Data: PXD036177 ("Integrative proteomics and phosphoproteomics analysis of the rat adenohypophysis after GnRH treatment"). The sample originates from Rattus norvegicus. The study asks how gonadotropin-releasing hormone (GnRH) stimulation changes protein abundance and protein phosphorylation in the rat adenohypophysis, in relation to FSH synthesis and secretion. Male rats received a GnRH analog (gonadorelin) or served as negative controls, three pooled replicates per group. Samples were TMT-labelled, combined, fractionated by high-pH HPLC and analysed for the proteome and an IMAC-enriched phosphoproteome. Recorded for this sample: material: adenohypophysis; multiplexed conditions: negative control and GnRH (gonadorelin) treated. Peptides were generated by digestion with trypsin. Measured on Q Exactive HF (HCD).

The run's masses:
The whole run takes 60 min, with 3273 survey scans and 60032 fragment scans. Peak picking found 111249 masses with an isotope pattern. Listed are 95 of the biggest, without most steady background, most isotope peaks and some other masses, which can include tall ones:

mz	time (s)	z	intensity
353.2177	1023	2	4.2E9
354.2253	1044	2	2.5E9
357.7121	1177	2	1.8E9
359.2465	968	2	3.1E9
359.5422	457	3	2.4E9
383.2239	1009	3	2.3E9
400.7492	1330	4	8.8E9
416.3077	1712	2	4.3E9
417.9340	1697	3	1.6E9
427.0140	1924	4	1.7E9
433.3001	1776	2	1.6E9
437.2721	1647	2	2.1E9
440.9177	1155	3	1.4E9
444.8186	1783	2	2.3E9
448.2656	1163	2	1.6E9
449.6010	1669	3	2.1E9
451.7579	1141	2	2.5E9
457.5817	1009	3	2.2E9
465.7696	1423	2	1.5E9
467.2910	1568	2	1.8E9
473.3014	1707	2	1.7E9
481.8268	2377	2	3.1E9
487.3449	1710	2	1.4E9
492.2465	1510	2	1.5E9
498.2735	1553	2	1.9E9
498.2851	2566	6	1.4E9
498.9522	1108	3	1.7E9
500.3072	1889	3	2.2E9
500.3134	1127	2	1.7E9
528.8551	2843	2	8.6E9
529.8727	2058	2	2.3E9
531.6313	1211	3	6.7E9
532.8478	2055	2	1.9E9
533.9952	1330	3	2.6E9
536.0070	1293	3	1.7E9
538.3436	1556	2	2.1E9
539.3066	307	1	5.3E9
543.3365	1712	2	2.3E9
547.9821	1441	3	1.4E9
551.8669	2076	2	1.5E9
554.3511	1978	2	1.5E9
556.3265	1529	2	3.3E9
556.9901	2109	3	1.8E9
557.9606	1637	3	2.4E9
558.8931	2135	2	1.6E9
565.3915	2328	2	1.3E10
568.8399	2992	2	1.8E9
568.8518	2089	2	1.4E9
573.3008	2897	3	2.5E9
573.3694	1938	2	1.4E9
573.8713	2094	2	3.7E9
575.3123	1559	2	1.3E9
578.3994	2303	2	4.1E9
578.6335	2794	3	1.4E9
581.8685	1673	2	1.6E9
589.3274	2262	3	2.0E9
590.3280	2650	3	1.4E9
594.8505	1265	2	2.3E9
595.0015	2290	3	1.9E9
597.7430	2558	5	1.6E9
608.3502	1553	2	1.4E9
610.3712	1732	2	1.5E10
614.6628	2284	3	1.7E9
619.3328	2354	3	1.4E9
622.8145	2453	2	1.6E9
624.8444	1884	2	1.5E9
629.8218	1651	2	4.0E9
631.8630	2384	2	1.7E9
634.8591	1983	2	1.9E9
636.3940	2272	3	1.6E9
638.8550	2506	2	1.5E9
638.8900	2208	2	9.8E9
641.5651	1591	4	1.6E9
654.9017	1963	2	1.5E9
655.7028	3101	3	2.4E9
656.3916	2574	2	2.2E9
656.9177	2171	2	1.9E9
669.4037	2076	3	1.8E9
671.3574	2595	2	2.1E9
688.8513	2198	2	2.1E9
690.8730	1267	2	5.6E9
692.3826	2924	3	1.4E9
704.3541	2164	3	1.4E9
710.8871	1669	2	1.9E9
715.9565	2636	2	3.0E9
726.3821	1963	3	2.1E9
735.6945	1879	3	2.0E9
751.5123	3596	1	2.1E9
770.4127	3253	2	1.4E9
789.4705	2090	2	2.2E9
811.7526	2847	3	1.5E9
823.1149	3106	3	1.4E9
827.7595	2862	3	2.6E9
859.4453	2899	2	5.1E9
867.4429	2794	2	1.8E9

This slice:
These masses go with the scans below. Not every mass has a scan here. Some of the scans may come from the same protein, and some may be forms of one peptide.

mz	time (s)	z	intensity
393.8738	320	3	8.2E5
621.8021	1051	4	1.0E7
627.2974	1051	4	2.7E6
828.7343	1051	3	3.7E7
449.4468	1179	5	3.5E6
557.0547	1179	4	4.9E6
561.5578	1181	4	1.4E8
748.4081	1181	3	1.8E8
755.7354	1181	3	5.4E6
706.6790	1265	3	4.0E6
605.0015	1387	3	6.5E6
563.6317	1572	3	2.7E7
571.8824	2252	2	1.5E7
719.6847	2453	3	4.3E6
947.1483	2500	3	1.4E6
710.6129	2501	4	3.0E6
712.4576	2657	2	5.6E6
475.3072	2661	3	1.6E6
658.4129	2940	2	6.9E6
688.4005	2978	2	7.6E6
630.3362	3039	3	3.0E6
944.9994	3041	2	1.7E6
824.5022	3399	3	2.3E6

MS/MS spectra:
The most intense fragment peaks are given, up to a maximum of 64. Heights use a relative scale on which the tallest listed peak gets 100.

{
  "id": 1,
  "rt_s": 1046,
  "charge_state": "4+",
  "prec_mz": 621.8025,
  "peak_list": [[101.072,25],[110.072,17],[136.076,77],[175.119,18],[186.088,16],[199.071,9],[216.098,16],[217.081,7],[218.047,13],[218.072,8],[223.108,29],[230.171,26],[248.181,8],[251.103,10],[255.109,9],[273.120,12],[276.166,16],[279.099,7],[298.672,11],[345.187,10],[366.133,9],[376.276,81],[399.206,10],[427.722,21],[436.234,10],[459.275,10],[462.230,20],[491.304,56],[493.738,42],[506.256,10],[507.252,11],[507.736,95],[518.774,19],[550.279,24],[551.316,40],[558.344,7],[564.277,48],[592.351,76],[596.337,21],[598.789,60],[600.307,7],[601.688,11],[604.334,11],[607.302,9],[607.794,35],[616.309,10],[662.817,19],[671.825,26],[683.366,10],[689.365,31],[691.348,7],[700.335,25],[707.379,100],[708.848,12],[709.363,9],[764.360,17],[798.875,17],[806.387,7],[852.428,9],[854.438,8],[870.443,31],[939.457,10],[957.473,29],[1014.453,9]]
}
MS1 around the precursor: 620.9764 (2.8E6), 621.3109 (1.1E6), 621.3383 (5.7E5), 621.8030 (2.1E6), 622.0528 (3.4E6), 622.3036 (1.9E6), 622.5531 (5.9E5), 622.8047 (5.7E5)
Suggested sequence: [TMT6plex]-ATGHSGGGC[Carbamidomethyl]ISQGQSYDTDK[TMT6plex] (very high, 99%)
From: protein-ribulosamine 3-kinase (Fn3krp, F7F739)
Interpreted peaks: 707.38 y4; 507.74 b9^2+; 376.28 y1; 136.08 immonium Y; 592.35 y3; 598.79 b11-H2O^2+; 491.30 y2; 564.28 b10^2+; 607.79 b11^2+; 689.37 y4-H2O; 870.44 y5; 223.11 int SY-CO; 957.47 y6; 230.17 whole tag; 671.83 b12^2+; 700.34 b13^2+; 101.07 immonium Q; 427.72 b8^2+; 596.34 b4; 662.82 b12-H2O^2+; 798.88 b15-H2O^2+; 110.07 immonium H; 764.36 b14^2+; 186.09 int QG; 216.10 int SQ; 273.12 int SQG; 298.67 b4^2+; 683.37 b5; 939.46 y6-H2O; 399.21 b7^2+; 251.10 int SY; 345.19 y4-H2O^2+; 459.28 b3; 366.13 int SYD; 852.43 y5-H2O; 199.07 int DT-H2O; 255.11 int SQG-H2O; 854.44 b8; 217.08 int DT; 279.10 int YD

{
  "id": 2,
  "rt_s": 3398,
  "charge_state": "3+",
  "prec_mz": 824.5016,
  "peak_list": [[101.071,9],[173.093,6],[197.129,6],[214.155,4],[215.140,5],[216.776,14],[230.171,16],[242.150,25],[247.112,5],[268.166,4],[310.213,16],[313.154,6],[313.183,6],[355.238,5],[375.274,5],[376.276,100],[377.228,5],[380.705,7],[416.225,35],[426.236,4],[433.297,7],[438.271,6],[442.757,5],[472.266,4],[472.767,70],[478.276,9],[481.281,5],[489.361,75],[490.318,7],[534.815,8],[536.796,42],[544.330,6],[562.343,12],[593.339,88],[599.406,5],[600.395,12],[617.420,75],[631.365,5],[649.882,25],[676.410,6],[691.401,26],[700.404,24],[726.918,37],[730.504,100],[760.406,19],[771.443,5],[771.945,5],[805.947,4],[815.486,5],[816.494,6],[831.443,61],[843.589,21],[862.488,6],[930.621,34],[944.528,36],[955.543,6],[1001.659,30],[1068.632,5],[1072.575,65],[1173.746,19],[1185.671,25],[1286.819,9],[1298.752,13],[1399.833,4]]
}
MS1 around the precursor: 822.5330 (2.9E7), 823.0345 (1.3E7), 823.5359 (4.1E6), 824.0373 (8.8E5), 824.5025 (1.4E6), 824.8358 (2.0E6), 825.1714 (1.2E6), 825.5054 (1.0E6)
Suggested sequence: [TMT6plex]-VSQSEALQILTAASILQIK[TMT6plex] (very high, 99%)
From: Zinc finger and BTB domain containing 20 (Zbtb20, D4A1U1)
Interpreted peaks: 376.28 y1; 730.50 y4; 489.36 y2; 617.42 y3; 831.44 b6; 944.53 b7; 930.62 y6; 1001.66 y7; 1185.67 b9; 242.15 int LQ; 843.59 y5; 760.41 b5; 1173.75 y9; 230.17 whole tag; 1298.75 b10; 600.40 y3-NH3; 101.07 immonium Q; 1286.82 y10; 544.33 b3; 197.13 int LT-H2O; 173.09 int TA; 355.24 int LQI; 599.41 y3-H2O; 215.14 int LT; 631.37 b4; 214.16 int LQ-CO

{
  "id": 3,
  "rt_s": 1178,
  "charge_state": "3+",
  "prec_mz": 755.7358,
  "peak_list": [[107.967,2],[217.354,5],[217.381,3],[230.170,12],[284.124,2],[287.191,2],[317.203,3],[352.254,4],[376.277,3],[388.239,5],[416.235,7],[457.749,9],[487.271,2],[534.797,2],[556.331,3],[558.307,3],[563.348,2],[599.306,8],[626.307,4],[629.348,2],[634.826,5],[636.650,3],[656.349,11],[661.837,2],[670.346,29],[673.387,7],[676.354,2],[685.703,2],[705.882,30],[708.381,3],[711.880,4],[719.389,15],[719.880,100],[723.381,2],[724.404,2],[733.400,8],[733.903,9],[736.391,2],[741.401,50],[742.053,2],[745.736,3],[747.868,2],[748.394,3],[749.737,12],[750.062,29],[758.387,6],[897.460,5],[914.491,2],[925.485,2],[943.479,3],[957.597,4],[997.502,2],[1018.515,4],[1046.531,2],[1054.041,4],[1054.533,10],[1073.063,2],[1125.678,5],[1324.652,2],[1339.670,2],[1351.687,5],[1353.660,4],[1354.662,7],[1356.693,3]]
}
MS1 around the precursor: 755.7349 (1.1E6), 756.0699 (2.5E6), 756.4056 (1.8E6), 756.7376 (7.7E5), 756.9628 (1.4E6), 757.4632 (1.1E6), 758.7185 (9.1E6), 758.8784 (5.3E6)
Suggested sequence: unidentified

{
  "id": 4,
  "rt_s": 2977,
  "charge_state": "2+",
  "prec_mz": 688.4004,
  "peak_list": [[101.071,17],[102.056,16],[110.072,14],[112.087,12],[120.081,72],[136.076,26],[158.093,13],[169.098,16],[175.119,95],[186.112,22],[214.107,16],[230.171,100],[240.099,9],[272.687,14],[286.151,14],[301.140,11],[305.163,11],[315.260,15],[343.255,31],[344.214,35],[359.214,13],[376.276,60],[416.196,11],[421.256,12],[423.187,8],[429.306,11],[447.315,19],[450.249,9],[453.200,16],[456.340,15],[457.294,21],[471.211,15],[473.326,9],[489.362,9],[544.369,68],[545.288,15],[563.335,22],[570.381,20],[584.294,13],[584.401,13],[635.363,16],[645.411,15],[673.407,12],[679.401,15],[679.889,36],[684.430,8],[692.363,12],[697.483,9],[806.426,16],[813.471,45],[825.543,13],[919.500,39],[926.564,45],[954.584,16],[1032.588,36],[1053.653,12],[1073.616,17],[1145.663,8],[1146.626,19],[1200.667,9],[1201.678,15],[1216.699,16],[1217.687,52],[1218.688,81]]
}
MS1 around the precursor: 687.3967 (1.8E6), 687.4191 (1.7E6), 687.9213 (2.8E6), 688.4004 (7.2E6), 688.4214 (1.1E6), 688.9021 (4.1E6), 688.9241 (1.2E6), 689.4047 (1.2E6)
Suggested sequence: [TMT6plex]-NILNELFQR (very high, 99%)
From: Triple functional domain protein (Trio, F1M0Z1)
Interpreted peaks: 230.17 whole tag; 175.12 y1; 120.08 immonium F; 926.56 b6; 813.47 b5; 919.50 y7; 679.89 prec-NH3^2+; 1032.59 y8; 344.21 b1; 563.34 y4; 457.29 b2; 570.38 b3; 101.07 immonium Q; 1073.62 b7; 806.43 y6; 102.06 immonium E; 679.40 prec-H2O^2+; 1201.68 b8; 286.15 y2-NH3; 158.09 y1-NH3; 692.36 y5; 112.09 immonium R-NH3; 429.31 a2; 450.25 y3; 684.43 b4

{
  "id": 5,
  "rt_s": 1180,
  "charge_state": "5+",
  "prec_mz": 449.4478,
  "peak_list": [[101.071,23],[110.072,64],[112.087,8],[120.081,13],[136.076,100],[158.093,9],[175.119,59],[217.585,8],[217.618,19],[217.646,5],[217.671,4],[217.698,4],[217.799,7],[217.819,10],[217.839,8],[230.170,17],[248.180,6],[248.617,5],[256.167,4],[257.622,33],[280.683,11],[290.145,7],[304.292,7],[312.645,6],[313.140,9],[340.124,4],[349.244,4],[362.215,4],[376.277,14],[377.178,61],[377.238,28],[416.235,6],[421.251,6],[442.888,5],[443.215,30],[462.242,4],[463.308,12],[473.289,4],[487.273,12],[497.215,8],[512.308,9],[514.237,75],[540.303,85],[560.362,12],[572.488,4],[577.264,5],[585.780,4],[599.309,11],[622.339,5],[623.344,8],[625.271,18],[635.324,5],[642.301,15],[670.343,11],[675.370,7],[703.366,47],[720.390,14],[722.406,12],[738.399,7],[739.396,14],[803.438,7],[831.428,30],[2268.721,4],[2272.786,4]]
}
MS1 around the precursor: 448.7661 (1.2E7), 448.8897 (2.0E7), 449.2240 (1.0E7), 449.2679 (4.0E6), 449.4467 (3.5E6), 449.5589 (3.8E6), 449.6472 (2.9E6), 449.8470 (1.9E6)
Suggested sequence: [TMT6plex]-GEAAAERPGEAAVASSPSK[TMT6plex] (high, 90%)
From: Myristoylated alanine-rich C-kinase substrate (Marcks, P30009)
Interpreted peaks: 540.30 b4-H2O; 230.17 whole tag; 376.28 y1; 487.27 b3; 463.31 y2; 560.36 y3; 599.31 b10^2+; 670.34 b12^2+; 280.68 y3^2+; 112.09 immonium R-NH3; 416.24 b2

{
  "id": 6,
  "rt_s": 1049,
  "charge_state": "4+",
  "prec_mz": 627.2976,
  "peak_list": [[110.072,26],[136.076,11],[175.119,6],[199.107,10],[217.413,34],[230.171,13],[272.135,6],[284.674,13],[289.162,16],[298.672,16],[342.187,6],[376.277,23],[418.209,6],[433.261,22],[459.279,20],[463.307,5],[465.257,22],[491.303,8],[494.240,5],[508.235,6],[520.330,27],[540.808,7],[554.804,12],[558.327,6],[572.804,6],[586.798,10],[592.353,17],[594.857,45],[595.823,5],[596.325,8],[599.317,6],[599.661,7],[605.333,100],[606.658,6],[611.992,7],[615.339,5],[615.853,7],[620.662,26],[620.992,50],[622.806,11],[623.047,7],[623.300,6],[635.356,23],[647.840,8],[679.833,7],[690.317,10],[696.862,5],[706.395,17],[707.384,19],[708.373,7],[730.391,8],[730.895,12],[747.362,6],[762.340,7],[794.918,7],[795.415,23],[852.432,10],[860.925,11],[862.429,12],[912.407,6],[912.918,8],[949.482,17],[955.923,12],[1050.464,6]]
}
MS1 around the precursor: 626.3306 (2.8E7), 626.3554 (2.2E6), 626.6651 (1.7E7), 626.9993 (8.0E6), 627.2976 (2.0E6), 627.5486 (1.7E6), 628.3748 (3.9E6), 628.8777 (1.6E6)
Suggested sequence: [TMT6plex]-ATGHSGGGC[Carbamidomethyl]ISQGQSYDTDK[TMT6plex] with a sodium ion in place of a proton (+21.982 Da) (unlocalised) (low, 40%)
From: protein-ribulosamine 3-kinase (Fn3krp, F7F739), if the peptide is right
Interpreted peaks: 110.07 immonium H; 376.28 y1; 459.28 b3; 592.35 y3; 298.67 b4^2+; 230.17 whole tag; 955.92 y16^2+; 136.08 immonium Y; 690.32 y10^2+; 491.30 y2; 623.05 prec-NH3^4+; 912.41 y15^2+; 342.19 b5^2+; 623.30 prec-NH3^4+ 13C

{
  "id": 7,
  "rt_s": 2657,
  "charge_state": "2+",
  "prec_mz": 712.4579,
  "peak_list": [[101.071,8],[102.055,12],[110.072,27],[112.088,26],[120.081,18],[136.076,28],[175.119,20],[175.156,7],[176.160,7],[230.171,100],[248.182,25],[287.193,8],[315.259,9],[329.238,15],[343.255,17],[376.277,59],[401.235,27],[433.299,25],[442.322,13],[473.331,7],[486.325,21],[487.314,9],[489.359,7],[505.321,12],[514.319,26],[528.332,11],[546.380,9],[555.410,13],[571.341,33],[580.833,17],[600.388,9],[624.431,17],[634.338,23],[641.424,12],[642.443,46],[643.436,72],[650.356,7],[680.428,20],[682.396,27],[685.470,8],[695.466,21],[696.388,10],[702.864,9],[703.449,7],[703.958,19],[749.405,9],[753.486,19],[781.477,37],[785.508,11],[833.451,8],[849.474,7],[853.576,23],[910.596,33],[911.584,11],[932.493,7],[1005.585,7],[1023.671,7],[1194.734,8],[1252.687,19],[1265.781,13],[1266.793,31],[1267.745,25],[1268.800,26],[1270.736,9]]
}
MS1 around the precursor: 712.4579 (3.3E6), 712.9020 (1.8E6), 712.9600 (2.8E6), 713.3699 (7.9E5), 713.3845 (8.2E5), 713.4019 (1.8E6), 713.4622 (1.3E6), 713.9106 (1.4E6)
Suggested sequence: [TMT6plex]-GNLGPLPLGK[TMT6plex] (very high, 99%)
From: Triple functional domain protein (Trio, F1M0Z1)
Interpreted peaks: 230.17 whole tag; 643.44 y4; 376.28 y1; 781.48 b6; 571.34 b4; 910.60 y7; 401.24 b2; 514.32 b3; 433.30 y2; 853.58 y6; 486.33 a3; 753.49 a6; 546.38 y3; 287.19 b1; 703.45 prec-H2O^2+; 1023.67 y8

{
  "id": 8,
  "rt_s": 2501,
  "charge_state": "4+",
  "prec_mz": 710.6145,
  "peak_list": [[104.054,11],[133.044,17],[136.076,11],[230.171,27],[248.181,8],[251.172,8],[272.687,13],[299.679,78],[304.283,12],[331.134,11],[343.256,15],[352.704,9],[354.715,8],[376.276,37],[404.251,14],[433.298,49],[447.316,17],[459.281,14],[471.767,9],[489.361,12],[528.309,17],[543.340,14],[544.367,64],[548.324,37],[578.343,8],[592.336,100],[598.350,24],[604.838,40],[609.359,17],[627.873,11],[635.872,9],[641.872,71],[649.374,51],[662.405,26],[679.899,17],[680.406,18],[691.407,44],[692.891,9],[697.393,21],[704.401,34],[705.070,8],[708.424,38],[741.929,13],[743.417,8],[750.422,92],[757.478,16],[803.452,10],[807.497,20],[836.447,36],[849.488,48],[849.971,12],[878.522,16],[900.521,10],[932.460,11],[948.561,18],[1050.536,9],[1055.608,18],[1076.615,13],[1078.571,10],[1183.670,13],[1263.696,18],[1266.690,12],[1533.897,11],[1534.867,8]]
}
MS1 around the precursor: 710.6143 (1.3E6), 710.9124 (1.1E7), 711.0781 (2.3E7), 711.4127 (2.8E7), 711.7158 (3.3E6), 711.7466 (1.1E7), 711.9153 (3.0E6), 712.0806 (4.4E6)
Suggested sequence: [TMT6plex]-AGPPGVVAC[Carbamidomethyl]TEGTTYVC[Carbamidomethyl]SVC[Carbamidomethyl]PAK[TMT6plex] (high, 90%)
From: Zinc finger and BTB domain containing 20 (Zbtb20, D4A1U1)
Interpreted peaks: 544.37 y3; 708.42 b6; 376.28 y1; 704.40 y4; 230.17 whole tag; 807.50 b7; 609.36 b5; 133.04 immonium C(cam); 447.32 y2; 878.52 b8; 272.69 y3^2+; 136.08 immonium Y; 1050.54 y7; 352.70 y4^2+

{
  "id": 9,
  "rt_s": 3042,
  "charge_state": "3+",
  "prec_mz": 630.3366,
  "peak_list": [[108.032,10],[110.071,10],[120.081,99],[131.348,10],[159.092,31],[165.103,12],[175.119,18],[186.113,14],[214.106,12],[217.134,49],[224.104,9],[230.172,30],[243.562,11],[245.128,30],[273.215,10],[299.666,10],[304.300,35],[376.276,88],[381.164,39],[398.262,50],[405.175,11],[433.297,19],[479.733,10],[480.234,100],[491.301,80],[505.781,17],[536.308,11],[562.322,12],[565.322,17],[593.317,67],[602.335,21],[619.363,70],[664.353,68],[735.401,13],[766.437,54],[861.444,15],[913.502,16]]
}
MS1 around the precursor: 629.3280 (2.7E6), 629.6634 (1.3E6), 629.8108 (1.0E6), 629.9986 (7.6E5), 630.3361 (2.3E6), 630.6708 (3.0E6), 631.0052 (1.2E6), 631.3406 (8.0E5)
Suggested sequence: [TMT6plex]-C[Trioxidation]VLAAGSPFFQDK[TMT6plex] (high, 90%)
From: Zinc finger and BTB domain containing 20 (Zbtb20, D4A1U1)
Interpreted peaks: 480.23 b2; 120.08 immonium F; 376.28 y1; 491.30 y2; 619.36 y3; 664.35 b4; 593.32 b3; 766.44 y4; 217.13 int PF-CO; 381.16 b1; 230.17 whole tag; 245.13 int PF; 602.34 y3-NH3; 565.32 a3; 505.78 y6^2+; 913.50 y5; 861.44 b7-H2O; 735.40 b5

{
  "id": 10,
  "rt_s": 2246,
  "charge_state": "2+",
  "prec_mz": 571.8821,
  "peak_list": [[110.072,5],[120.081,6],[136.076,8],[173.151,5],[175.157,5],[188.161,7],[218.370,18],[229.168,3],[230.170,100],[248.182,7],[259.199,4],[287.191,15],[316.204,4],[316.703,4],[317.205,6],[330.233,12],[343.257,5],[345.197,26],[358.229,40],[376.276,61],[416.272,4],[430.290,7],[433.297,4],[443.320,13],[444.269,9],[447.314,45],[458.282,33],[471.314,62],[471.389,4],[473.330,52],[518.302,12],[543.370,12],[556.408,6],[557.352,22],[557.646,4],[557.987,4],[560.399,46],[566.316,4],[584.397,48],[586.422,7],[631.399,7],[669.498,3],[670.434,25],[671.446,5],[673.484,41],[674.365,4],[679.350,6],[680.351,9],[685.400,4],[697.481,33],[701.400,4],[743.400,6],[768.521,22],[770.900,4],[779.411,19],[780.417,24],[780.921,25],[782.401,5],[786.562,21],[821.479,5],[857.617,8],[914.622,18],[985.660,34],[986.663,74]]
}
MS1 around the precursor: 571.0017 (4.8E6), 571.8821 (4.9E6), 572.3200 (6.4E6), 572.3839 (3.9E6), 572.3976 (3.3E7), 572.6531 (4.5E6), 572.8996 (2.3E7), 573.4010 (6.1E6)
Suggested sequence: unknown
Seems to contain ions of: [TMT6plex]-GAIILAK[TMT6plex] (2+, m/z 572.40): 358.23 b2; 376.28 y1; 447.31 y2; 471.31 b3; 560.40 y3; 584.40 b4; 673.48 y4; 697.48 b5; 768.52 b6; 786.56 y5

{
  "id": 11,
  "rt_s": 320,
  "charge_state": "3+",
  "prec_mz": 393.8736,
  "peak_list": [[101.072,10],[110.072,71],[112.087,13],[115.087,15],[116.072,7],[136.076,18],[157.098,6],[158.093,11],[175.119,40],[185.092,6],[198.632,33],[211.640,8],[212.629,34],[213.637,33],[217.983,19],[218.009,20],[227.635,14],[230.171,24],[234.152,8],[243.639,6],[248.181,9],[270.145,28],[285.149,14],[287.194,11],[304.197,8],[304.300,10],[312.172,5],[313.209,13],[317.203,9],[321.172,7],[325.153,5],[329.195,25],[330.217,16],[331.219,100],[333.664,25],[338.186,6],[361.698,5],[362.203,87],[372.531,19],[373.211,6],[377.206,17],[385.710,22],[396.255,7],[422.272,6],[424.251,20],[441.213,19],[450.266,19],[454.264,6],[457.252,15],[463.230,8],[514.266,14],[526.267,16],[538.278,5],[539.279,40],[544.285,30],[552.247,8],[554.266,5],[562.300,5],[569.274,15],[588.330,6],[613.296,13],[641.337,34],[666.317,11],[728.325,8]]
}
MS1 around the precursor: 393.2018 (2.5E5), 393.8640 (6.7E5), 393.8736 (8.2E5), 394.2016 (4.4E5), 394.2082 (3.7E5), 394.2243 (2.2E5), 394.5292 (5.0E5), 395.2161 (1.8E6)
Suggested sequence: [TMT6plex]-GHDPSQGPR (very high, 99%)
From: von Willebrand factor A domain containing 5B1 (Vwa5b1, D3ZP60)
Interpreted peaks: 110.07 immonium H; 175.12 y1; 539.28 b3; 641.34 y6; 212.63 b2^2+; 544.29 y5; 270.15 b3^2+; 329.20 y3; 230.17 whole tag; 424.25 b2; 457.25 y4; 112.09 immonium R-NH3; 158.09 y1-NH3; 287.19 b1; 101.07 immonium Q; 321.17 y6^2+; 396.26 a2

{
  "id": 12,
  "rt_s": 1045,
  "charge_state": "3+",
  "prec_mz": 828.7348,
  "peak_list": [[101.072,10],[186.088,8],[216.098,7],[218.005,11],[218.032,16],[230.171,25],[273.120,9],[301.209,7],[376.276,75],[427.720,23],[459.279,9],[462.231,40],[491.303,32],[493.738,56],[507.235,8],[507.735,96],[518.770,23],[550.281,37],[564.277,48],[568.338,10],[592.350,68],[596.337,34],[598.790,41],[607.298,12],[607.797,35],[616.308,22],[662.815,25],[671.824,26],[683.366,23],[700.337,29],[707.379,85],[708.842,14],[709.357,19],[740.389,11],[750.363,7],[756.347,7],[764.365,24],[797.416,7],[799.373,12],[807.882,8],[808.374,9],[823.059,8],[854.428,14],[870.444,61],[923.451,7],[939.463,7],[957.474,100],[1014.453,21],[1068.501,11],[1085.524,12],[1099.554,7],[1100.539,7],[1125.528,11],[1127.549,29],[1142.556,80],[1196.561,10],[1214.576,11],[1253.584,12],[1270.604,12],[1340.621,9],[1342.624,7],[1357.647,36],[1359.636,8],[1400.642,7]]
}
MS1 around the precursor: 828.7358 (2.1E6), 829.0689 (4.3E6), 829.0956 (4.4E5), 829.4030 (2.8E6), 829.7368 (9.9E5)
Same neutral mass as scan 1, in a different charge state and at about the same time. Recurring here: scan 1's b13^2+, b14^2+, y1, y2, y3, y4, y5 and y6.
Suggested sequence: [TMT6plex]-ATGHSGGGC[Carbamidomethyl]ISQGQSYDTDK[TMT6plex] (very high, 99%)
From: protein-ribulosamine 3-kinase (Fn3krp, F7F739)
Interpreted peaks: 957.47 y6; 507.74 b9^2+; 707.38 y4; 1142.56 y8; 376.28 y1; 592.35 y3; 870.44 y5; 564.28 b10^2+; 598.79 b11-H2O^2+; 1357.65 y10; 607.80 b11^2+; 596.34 b4; 491.30 y2; 1127.55 b10; 700.34 b13^2+; 671.82 b12^2+; 662.82 b12-H2O^2+; 230.17 whole tag; 764.37 b14^2+; 683.37 b5; 427.72 b8^2+; 1014.45 b9; 854.43 b8; 1085.52 y7; 799.37 b15-NH3^2+; 1253.58 y9-NH3; 1270.60 y9; 1125.53 y8-NH3; 740.39 b6; 1214.58 b11; 1068.50 y7-NH3; 101.07 immonium Q; 568.34 a4; 1196.56 b11-H2O; 459.28 b3; 1340.62 y10-NH3; 273.12 int SQG; 186.09 int QG; 807.88 b15^2+; 823.06 prec-NH3^3+; 216.10 int SQ; 301.21 b1; 1099.55 a10; 1342.62 b12; 797.42 b7; 939.46 y6-H2O

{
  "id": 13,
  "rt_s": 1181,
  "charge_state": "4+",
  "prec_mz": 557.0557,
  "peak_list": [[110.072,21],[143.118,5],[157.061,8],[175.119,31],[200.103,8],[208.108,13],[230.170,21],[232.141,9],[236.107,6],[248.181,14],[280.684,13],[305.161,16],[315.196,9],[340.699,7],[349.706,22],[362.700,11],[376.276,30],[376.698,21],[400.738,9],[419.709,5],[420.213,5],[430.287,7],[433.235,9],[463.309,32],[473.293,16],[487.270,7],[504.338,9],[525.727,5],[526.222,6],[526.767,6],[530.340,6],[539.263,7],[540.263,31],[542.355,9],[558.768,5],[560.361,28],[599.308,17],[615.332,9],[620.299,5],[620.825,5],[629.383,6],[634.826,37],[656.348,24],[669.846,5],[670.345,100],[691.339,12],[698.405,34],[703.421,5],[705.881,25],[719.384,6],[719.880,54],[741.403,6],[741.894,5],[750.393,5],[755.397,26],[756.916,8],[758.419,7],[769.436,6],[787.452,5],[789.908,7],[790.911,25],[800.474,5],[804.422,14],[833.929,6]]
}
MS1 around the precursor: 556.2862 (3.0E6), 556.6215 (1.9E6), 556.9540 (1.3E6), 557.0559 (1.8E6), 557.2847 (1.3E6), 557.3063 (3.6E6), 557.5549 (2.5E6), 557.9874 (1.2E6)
Against scan 5, the neutral mass is about 18.01 Da lighter. Recurring here: scan 5's b3, b10^2+, b12^2+, y1, y2, y3 and y3^2+.
Suggested sequence: [TMT6plex]-GEAAAERPGEAAVASS[Dehydrated]PSK[TMT6plex] (moderate, 65%); or [TMT6plex]-GEAAAERPGEAAVAS[Dehydrated]SPSK[TMT6plex] (very low, 25%)
The peaks do not settle the modification site.
From: Myristoylated alanine-rich C-kinase substrate (Marcks, P30009)
Interpreted peaks, taking the likeliest candidate: 670.35 b12^2+; 719.88 b13^2+; 634.83 b11^2+; 698.41 y5-H2O; 463.31 y2; 376.28 y1; 560.36 y3; 755.40 b14^2+; 349.71 y5-H2O^2+; 230.17 whole tag; 599.31 b10^2+; 280.68 y3^2+; 315.20 y4^2+; 542.36 y3-H2O; 157.06 int SS[Dehydrated]; 487.27 b3; 789.91 b15-H2O^2+; 769.44 y6-H2O; 629.38 y4; 787.45 y6

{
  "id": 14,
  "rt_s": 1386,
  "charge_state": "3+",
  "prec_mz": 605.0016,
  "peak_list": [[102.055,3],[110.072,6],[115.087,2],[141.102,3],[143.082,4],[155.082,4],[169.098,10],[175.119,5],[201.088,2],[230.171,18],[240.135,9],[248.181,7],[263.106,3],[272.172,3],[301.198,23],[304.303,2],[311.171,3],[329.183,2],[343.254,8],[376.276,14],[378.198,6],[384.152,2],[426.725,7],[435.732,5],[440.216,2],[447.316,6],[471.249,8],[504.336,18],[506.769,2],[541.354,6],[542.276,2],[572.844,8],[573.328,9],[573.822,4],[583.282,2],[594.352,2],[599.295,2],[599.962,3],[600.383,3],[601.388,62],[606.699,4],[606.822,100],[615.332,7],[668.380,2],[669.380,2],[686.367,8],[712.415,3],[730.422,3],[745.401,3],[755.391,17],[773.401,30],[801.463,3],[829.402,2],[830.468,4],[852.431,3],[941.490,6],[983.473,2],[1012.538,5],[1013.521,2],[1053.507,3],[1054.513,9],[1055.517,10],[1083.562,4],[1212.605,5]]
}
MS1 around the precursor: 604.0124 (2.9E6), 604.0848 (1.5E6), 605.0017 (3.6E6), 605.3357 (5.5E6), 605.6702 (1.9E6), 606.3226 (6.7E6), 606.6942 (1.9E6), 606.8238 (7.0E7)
Suggested sequence: [TMT6plex]-VNGDASPAAAEPGAK[TMT6plex] (very high, 99%)
From: Myristoylated alanine-rich C-kinase substrate (Marcks, P30009)
Interpreted peaks: 601.39 y4; 773.40 b6; 301.20 y4^2+; 230.17 whole tag; 504.34 y3; 755.39 b6-H2O; 376.28 y1; 169.10 int PA; 240.14 int PAA; 686.37 b5; 615.33 b4; 941.49 b8; 447.32 y2; 1012.54 b9; 1212.61 b11; 155.08 int PG; 143.08 int AA; 1083.56 b10; 730.42 y5; 311.17 int PAAA; 102.06 immonium E; 712.42 y5-H2O; 141.10 int PA-CO; 745.40 a6; 852.43 b7-H2O; 801.46 y6; 201.09 int AE; 440.22 int PAAAE; 115.09 int AA-CO

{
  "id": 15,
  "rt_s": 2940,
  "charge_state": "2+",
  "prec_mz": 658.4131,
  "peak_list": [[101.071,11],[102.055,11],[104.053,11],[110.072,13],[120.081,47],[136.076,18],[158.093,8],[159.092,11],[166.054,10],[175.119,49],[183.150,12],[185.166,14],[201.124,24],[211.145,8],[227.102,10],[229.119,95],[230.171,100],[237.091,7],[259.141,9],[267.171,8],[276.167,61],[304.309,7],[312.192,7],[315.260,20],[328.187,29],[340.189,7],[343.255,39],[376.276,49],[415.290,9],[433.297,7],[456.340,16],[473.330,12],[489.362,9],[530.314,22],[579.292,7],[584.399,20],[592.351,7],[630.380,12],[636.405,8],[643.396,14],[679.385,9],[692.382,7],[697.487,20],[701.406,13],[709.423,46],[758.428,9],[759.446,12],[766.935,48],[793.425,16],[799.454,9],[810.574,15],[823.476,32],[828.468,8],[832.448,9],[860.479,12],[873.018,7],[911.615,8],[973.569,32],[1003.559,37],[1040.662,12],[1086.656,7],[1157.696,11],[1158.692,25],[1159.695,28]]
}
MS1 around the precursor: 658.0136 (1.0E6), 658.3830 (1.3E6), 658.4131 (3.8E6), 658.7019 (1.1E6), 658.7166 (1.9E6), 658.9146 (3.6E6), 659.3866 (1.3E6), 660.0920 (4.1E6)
Suggested sequence: [TMT6plex]-IIQLLTETR (very high, 99%)
From: Amyloid-beta A4 precursor protein-binding family A member 3 (Apba3, O70248)
Interpreted peaks: 230.17 whole tag; 276.17 y2; 175.12 y1; 343.26 b1; 973.57 y8; 697.49 b4; 584.40 b3; 315.26 a1; 456.34 b2; 810.57 b5; 1040.66 b7; 860.48 y7; 102.06 immonium E; 101.07 immonium Q; 259.14 y2-NH3; 158.09 y1-NH3; 911.62 b6

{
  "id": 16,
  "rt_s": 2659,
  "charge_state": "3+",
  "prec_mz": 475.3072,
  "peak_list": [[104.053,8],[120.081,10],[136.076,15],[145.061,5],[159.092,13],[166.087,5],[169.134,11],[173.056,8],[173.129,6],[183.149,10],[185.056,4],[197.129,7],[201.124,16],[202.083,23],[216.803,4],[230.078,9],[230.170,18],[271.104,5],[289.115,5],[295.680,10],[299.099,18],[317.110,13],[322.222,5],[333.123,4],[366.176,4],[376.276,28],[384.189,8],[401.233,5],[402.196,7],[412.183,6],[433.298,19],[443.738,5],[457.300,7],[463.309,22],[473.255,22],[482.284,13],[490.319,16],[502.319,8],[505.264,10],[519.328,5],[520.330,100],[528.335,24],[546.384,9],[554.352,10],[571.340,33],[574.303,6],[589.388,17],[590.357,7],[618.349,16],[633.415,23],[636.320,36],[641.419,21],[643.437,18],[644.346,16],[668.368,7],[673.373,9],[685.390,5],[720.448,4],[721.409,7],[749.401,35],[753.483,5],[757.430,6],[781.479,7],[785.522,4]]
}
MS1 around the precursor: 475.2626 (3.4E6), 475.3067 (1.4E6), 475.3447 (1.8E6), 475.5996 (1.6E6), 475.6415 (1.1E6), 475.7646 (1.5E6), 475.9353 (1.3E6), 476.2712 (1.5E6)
Same neutral mass as scan 7, in a different charge state and at about the same time. Shared peaks include scan 7's b2, b4, b6, y1, y2, y3 and y4.
Suggested sequence: [TMT6plex]-GNLGPLPLGK[TMT6plex] (high, 90%)
From: Triple functional domain protein (Trio, F1M0Z1)
Interpreted peaks: 571.34 b4; 376.28 y1; 433.30 y2; 230.17 whole tag; 643.44 y4; 546.38 y3; 781.48 b6; 753.48 a6; 322.22 y4^2+; 401.23 b2
Probable co-eluting peptide: [TMT6plex]-EIGDLWGHLR (3+, m/z 475.60): 482.28 y4; 644.35 b4; 668.37 y5; 757.43 b5

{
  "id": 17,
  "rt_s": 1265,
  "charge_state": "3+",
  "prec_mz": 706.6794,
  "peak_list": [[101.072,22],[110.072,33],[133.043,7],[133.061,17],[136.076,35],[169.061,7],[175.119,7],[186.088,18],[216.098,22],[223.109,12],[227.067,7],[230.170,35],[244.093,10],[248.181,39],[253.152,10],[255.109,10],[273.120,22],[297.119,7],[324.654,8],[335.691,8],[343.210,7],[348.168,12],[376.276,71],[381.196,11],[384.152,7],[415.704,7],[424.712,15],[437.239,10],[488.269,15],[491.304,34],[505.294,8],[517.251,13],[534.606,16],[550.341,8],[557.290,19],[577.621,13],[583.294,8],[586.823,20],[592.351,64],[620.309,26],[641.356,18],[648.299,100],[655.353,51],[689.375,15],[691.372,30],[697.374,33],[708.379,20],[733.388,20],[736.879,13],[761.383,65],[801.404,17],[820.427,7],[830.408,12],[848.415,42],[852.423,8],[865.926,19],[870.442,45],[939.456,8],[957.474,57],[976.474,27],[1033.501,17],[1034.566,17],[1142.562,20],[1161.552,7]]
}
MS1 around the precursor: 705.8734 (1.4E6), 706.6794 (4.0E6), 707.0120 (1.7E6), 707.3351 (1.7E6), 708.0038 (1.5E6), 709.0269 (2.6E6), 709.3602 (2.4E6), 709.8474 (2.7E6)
Compared with scan 1, the neutral mass is about 366.16 Da lighter. Shared peaks include that scan's y1, y2, y3, y5 and y6. Moved by the same mass: that scan's b8 to 488.27 (b4 here).
Suggested sequence: [TMT6plex]-SGGGC[Carbamidomethyl]ISQGQSYDTDK[TMT6plex] (very high, 99%)
From: protein-ribulosamine 3-kinase (Fn3krp, F7F739)
Interpreted peaks: 648.30 b5; 376.28 y1; 761.38 b6; 592.35 y3; 957.47 y6; 870.44 y5; 848.42 b7; 230.17 whole tag; 136.08 immonium Y; 491.30 y2; 976.47 b8; 216.10 int SQ; 101.07 immonium Q; 273.12 int SQG; 1142.56 y8; 733.39 a6; 186.09 int QG; 1033.50 b9; 488.27 b4; 689.38 y4-H2O; 830.41 b7-H2O; 255.11 int SQG-H2O; 939.46 y6-H2O; 133.04 immonium C(cam); 1161.55 b10

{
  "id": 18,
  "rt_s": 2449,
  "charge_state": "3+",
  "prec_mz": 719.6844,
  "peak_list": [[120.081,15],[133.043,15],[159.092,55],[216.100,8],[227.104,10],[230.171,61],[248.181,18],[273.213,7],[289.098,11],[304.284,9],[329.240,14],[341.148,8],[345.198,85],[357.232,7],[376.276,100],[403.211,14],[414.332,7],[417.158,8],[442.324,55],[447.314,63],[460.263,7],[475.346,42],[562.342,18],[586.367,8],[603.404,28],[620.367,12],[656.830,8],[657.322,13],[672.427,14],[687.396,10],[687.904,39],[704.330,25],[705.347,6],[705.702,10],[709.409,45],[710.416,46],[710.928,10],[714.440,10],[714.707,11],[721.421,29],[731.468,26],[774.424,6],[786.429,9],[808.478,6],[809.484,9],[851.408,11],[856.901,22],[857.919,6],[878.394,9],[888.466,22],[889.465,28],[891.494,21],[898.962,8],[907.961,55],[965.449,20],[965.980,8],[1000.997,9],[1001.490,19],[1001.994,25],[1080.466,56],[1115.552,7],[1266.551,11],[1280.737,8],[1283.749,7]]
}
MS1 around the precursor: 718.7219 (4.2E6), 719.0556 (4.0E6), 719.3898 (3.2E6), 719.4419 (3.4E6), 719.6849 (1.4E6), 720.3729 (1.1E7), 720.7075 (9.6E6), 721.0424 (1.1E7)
Suggested sequence: [TMT6plex]-TEEDFNDWC[Carbamidomethyl]QQVK[TMT6plex] (very high, 99%)
From: Cysteine protease ATG4B (Atg4b, A0A0G2QC33)
Interpreted peaks: 376.28 y1; 230.17 whole tag; 1080.47 b7; 159.09 immonium W; 475.35 y2; 603.40 y3; 731.47 y4; 704.33 b4; 891.49 y5; 965.45 b6; 120.08 immonium F; 133.04 immonium C(cam); 1266.55 b8; 851.41 b5; 714.44 y4-NH3; 586.37 y3-NH3; 417.16 int C[Carbamidomethyl]QQ; 460.26 b2

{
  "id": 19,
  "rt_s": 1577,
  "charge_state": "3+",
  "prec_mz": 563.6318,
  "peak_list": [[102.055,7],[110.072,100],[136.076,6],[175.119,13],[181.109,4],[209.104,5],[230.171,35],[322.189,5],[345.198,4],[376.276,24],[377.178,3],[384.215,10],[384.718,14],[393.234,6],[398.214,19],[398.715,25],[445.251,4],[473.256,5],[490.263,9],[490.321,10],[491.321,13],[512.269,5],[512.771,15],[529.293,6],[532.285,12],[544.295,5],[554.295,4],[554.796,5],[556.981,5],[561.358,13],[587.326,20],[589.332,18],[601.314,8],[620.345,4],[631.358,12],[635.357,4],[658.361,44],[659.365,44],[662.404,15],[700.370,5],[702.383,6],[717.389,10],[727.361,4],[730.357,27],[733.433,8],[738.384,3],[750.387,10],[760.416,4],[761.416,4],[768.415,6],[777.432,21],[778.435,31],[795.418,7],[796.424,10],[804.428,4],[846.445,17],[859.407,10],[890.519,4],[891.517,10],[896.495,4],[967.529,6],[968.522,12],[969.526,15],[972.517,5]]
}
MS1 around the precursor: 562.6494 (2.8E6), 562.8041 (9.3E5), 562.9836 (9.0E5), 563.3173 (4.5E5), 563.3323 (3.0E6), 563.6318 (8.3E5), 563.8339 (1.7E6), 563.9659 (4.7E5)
Suggested sequence: [TMT6plex]-ANENSNIQVLSDR (high, 90%); or [TMT6plex]-GADQEIGSAVSAAQR (very low, 5%)
Different peptides fit this precursor.
From: Pre-mRNA 3'-end-processing factor FIP1 (Fip1l1, Q5U317)
Interpreted peaks, taking the likeliest candidate: 230.17 whole tag; 589.33 y5; 175.12 y1; 859.41 b6; 717.39 y6; 490.26 y4; 102.06 immonium E; 544.30 b3; 700.37 y6-NH3; 727.36 b5-H2O; 377.18 y3
Probable co-eluting peptide: [TMT6plex]-DLEAHIDTANK[TMT6plex] (3+, m/z 562.31): 376.28 y1; 490.32 y2; 561.36 y3; 587.33 b3; 658.36 b4; 662.40 y4; 777.43 y5; 795.42 b5; 890.52 y6

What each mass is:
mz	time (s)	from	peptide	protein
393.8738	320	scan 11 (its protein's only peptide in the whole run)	[TMT6plex]-GHDPSQGPR	Vwa5b1 (rests on one peptide)
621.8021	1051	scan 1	[TMT6plex]-ATGHSGGGC[Carbamidomethyl]ISQGQSYDTDK[TMT6plex]	Fn3krp
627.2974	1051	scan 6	[TMT6plex]-ATGHSGGGC[Carbamidomethyl]ISQGQSYDTDK[TMT6plex] with a sodium ion in place of a proton (+21.982 Da); the site is not settled (only a guess)	Fn3krp, if the peptide is right
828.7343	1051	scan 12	[TMT6plex]-ATGHSGGGC[Carbamidomethyl]ISQGQSYDTDK[TMT6plex]	Fn3krp
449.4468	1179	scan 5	[TMT6plex]-GEAAAERPGEAAVASSPSK[TMT6plex]	Marcks
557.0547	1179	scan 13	[TMT6plex]-GEAAAERPGEAAVASS[Dehydrated]PSK[TMT6plex] (site uncertain)	Marcks
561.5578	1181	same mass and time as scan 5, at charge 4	[TMT6plex]-GEAAAERPGEAAVASSPSK[TMT6plex]	Marcks
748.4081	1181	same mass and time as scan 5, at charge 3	[TMT6plex]-GEAAAERPGEAAVASSPSK[TMT6plex]	Marcks
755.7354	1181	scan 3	unlabelled	-
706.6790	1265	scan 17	[TMT6plex]-SGGGC[Carbamidomethyl]ISQGQSYDTDK[TMT6plex]	Fn3krp
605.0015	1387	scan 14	[TMT6plex]-VNGDASPAAAEPGAK[TMT6plex]	Marcks
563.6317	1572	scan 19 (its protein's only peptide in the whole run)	[TMT6plex]-ANENSNIQVLSDR	Fip1l1 (rests on one peptide)
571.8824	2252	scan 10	unlabelled	-
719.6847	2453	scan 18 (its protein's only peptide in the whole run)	[TMT6plex]-TEEDFNDWC[Carbamidomethyl]QQVK[TMT6plex]	Atg4b (rests on one peptide)
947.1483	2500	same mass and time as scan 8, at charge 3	[TMT6plex]-AGPPGVVAC[Carbamidomethyl]TEGTTYVC[Carbamidomethyl]SVC[Carbamidomethyl]PAK[TMT6plex]	Zbtb20
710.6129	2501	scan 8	[TMT6plex]-AGPPGVVAC[Carbamidomethyl]TEGTTYVC[Carbamidomethyl]SVC[Carbamidomethyl]PAK[TMT6plex]	Zbtb20
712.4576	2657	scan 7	[TMT6plex]-GNLGPLPLGK[TMT6plex]	Trio
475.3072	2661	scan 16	[TMT6plex]-GNLGPLPLGK[TMT6plex]	Trio
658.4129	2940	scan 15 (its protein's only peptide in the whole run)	[TMT6plex]-IIQLLTETR	Apba3 (rests on one peptide)
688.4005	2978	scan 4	[TMT6plex]-NILNELFQR	Trio
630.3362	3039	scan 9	[TMT6plex]-C[Trioxidation]VLAAGSPFFQDK[TMT6plex]	Zbtb20
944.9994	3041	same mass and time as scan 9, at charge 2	[TMT6plex]-C[Trioxidation]VLAAGSPFFQDK[TMT6plex]	Zbtb20
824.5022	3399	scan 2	[TMT6plex]-VSQSEALQILTAASILQIK[TMT6plex]	Zbtb20

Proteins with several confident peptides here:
- Scans 1, 12 and 17: 2 peptides of protein-ribulosamine 3-kinase (Fn3krp, F7F739). These scans cover residues 542-561 of its 835 residues. Scan 6 may belong here too.
- Scans 2, 8 and 9: 3 peptides of Zinc finger and BTB domain containing 20 (Zbtb20, D4A1U1). These scans cover residues 139-151, 184-202 and 720-742 of its 760 residues.
- Scans 4, 7 and 16: 2 peptides of Triple functional domain protein (Trio, F1M0Z1). These scans cover residues 1111-1119 and 2443-2452 of its 3100 residues.
- Scans 5, 13 and 14: 2 peptides of Myristoylated alanine-rich C-kinase substrate (Marcks, P30009). These scans cover residues 12-30 and 41-55 of its 309 residues.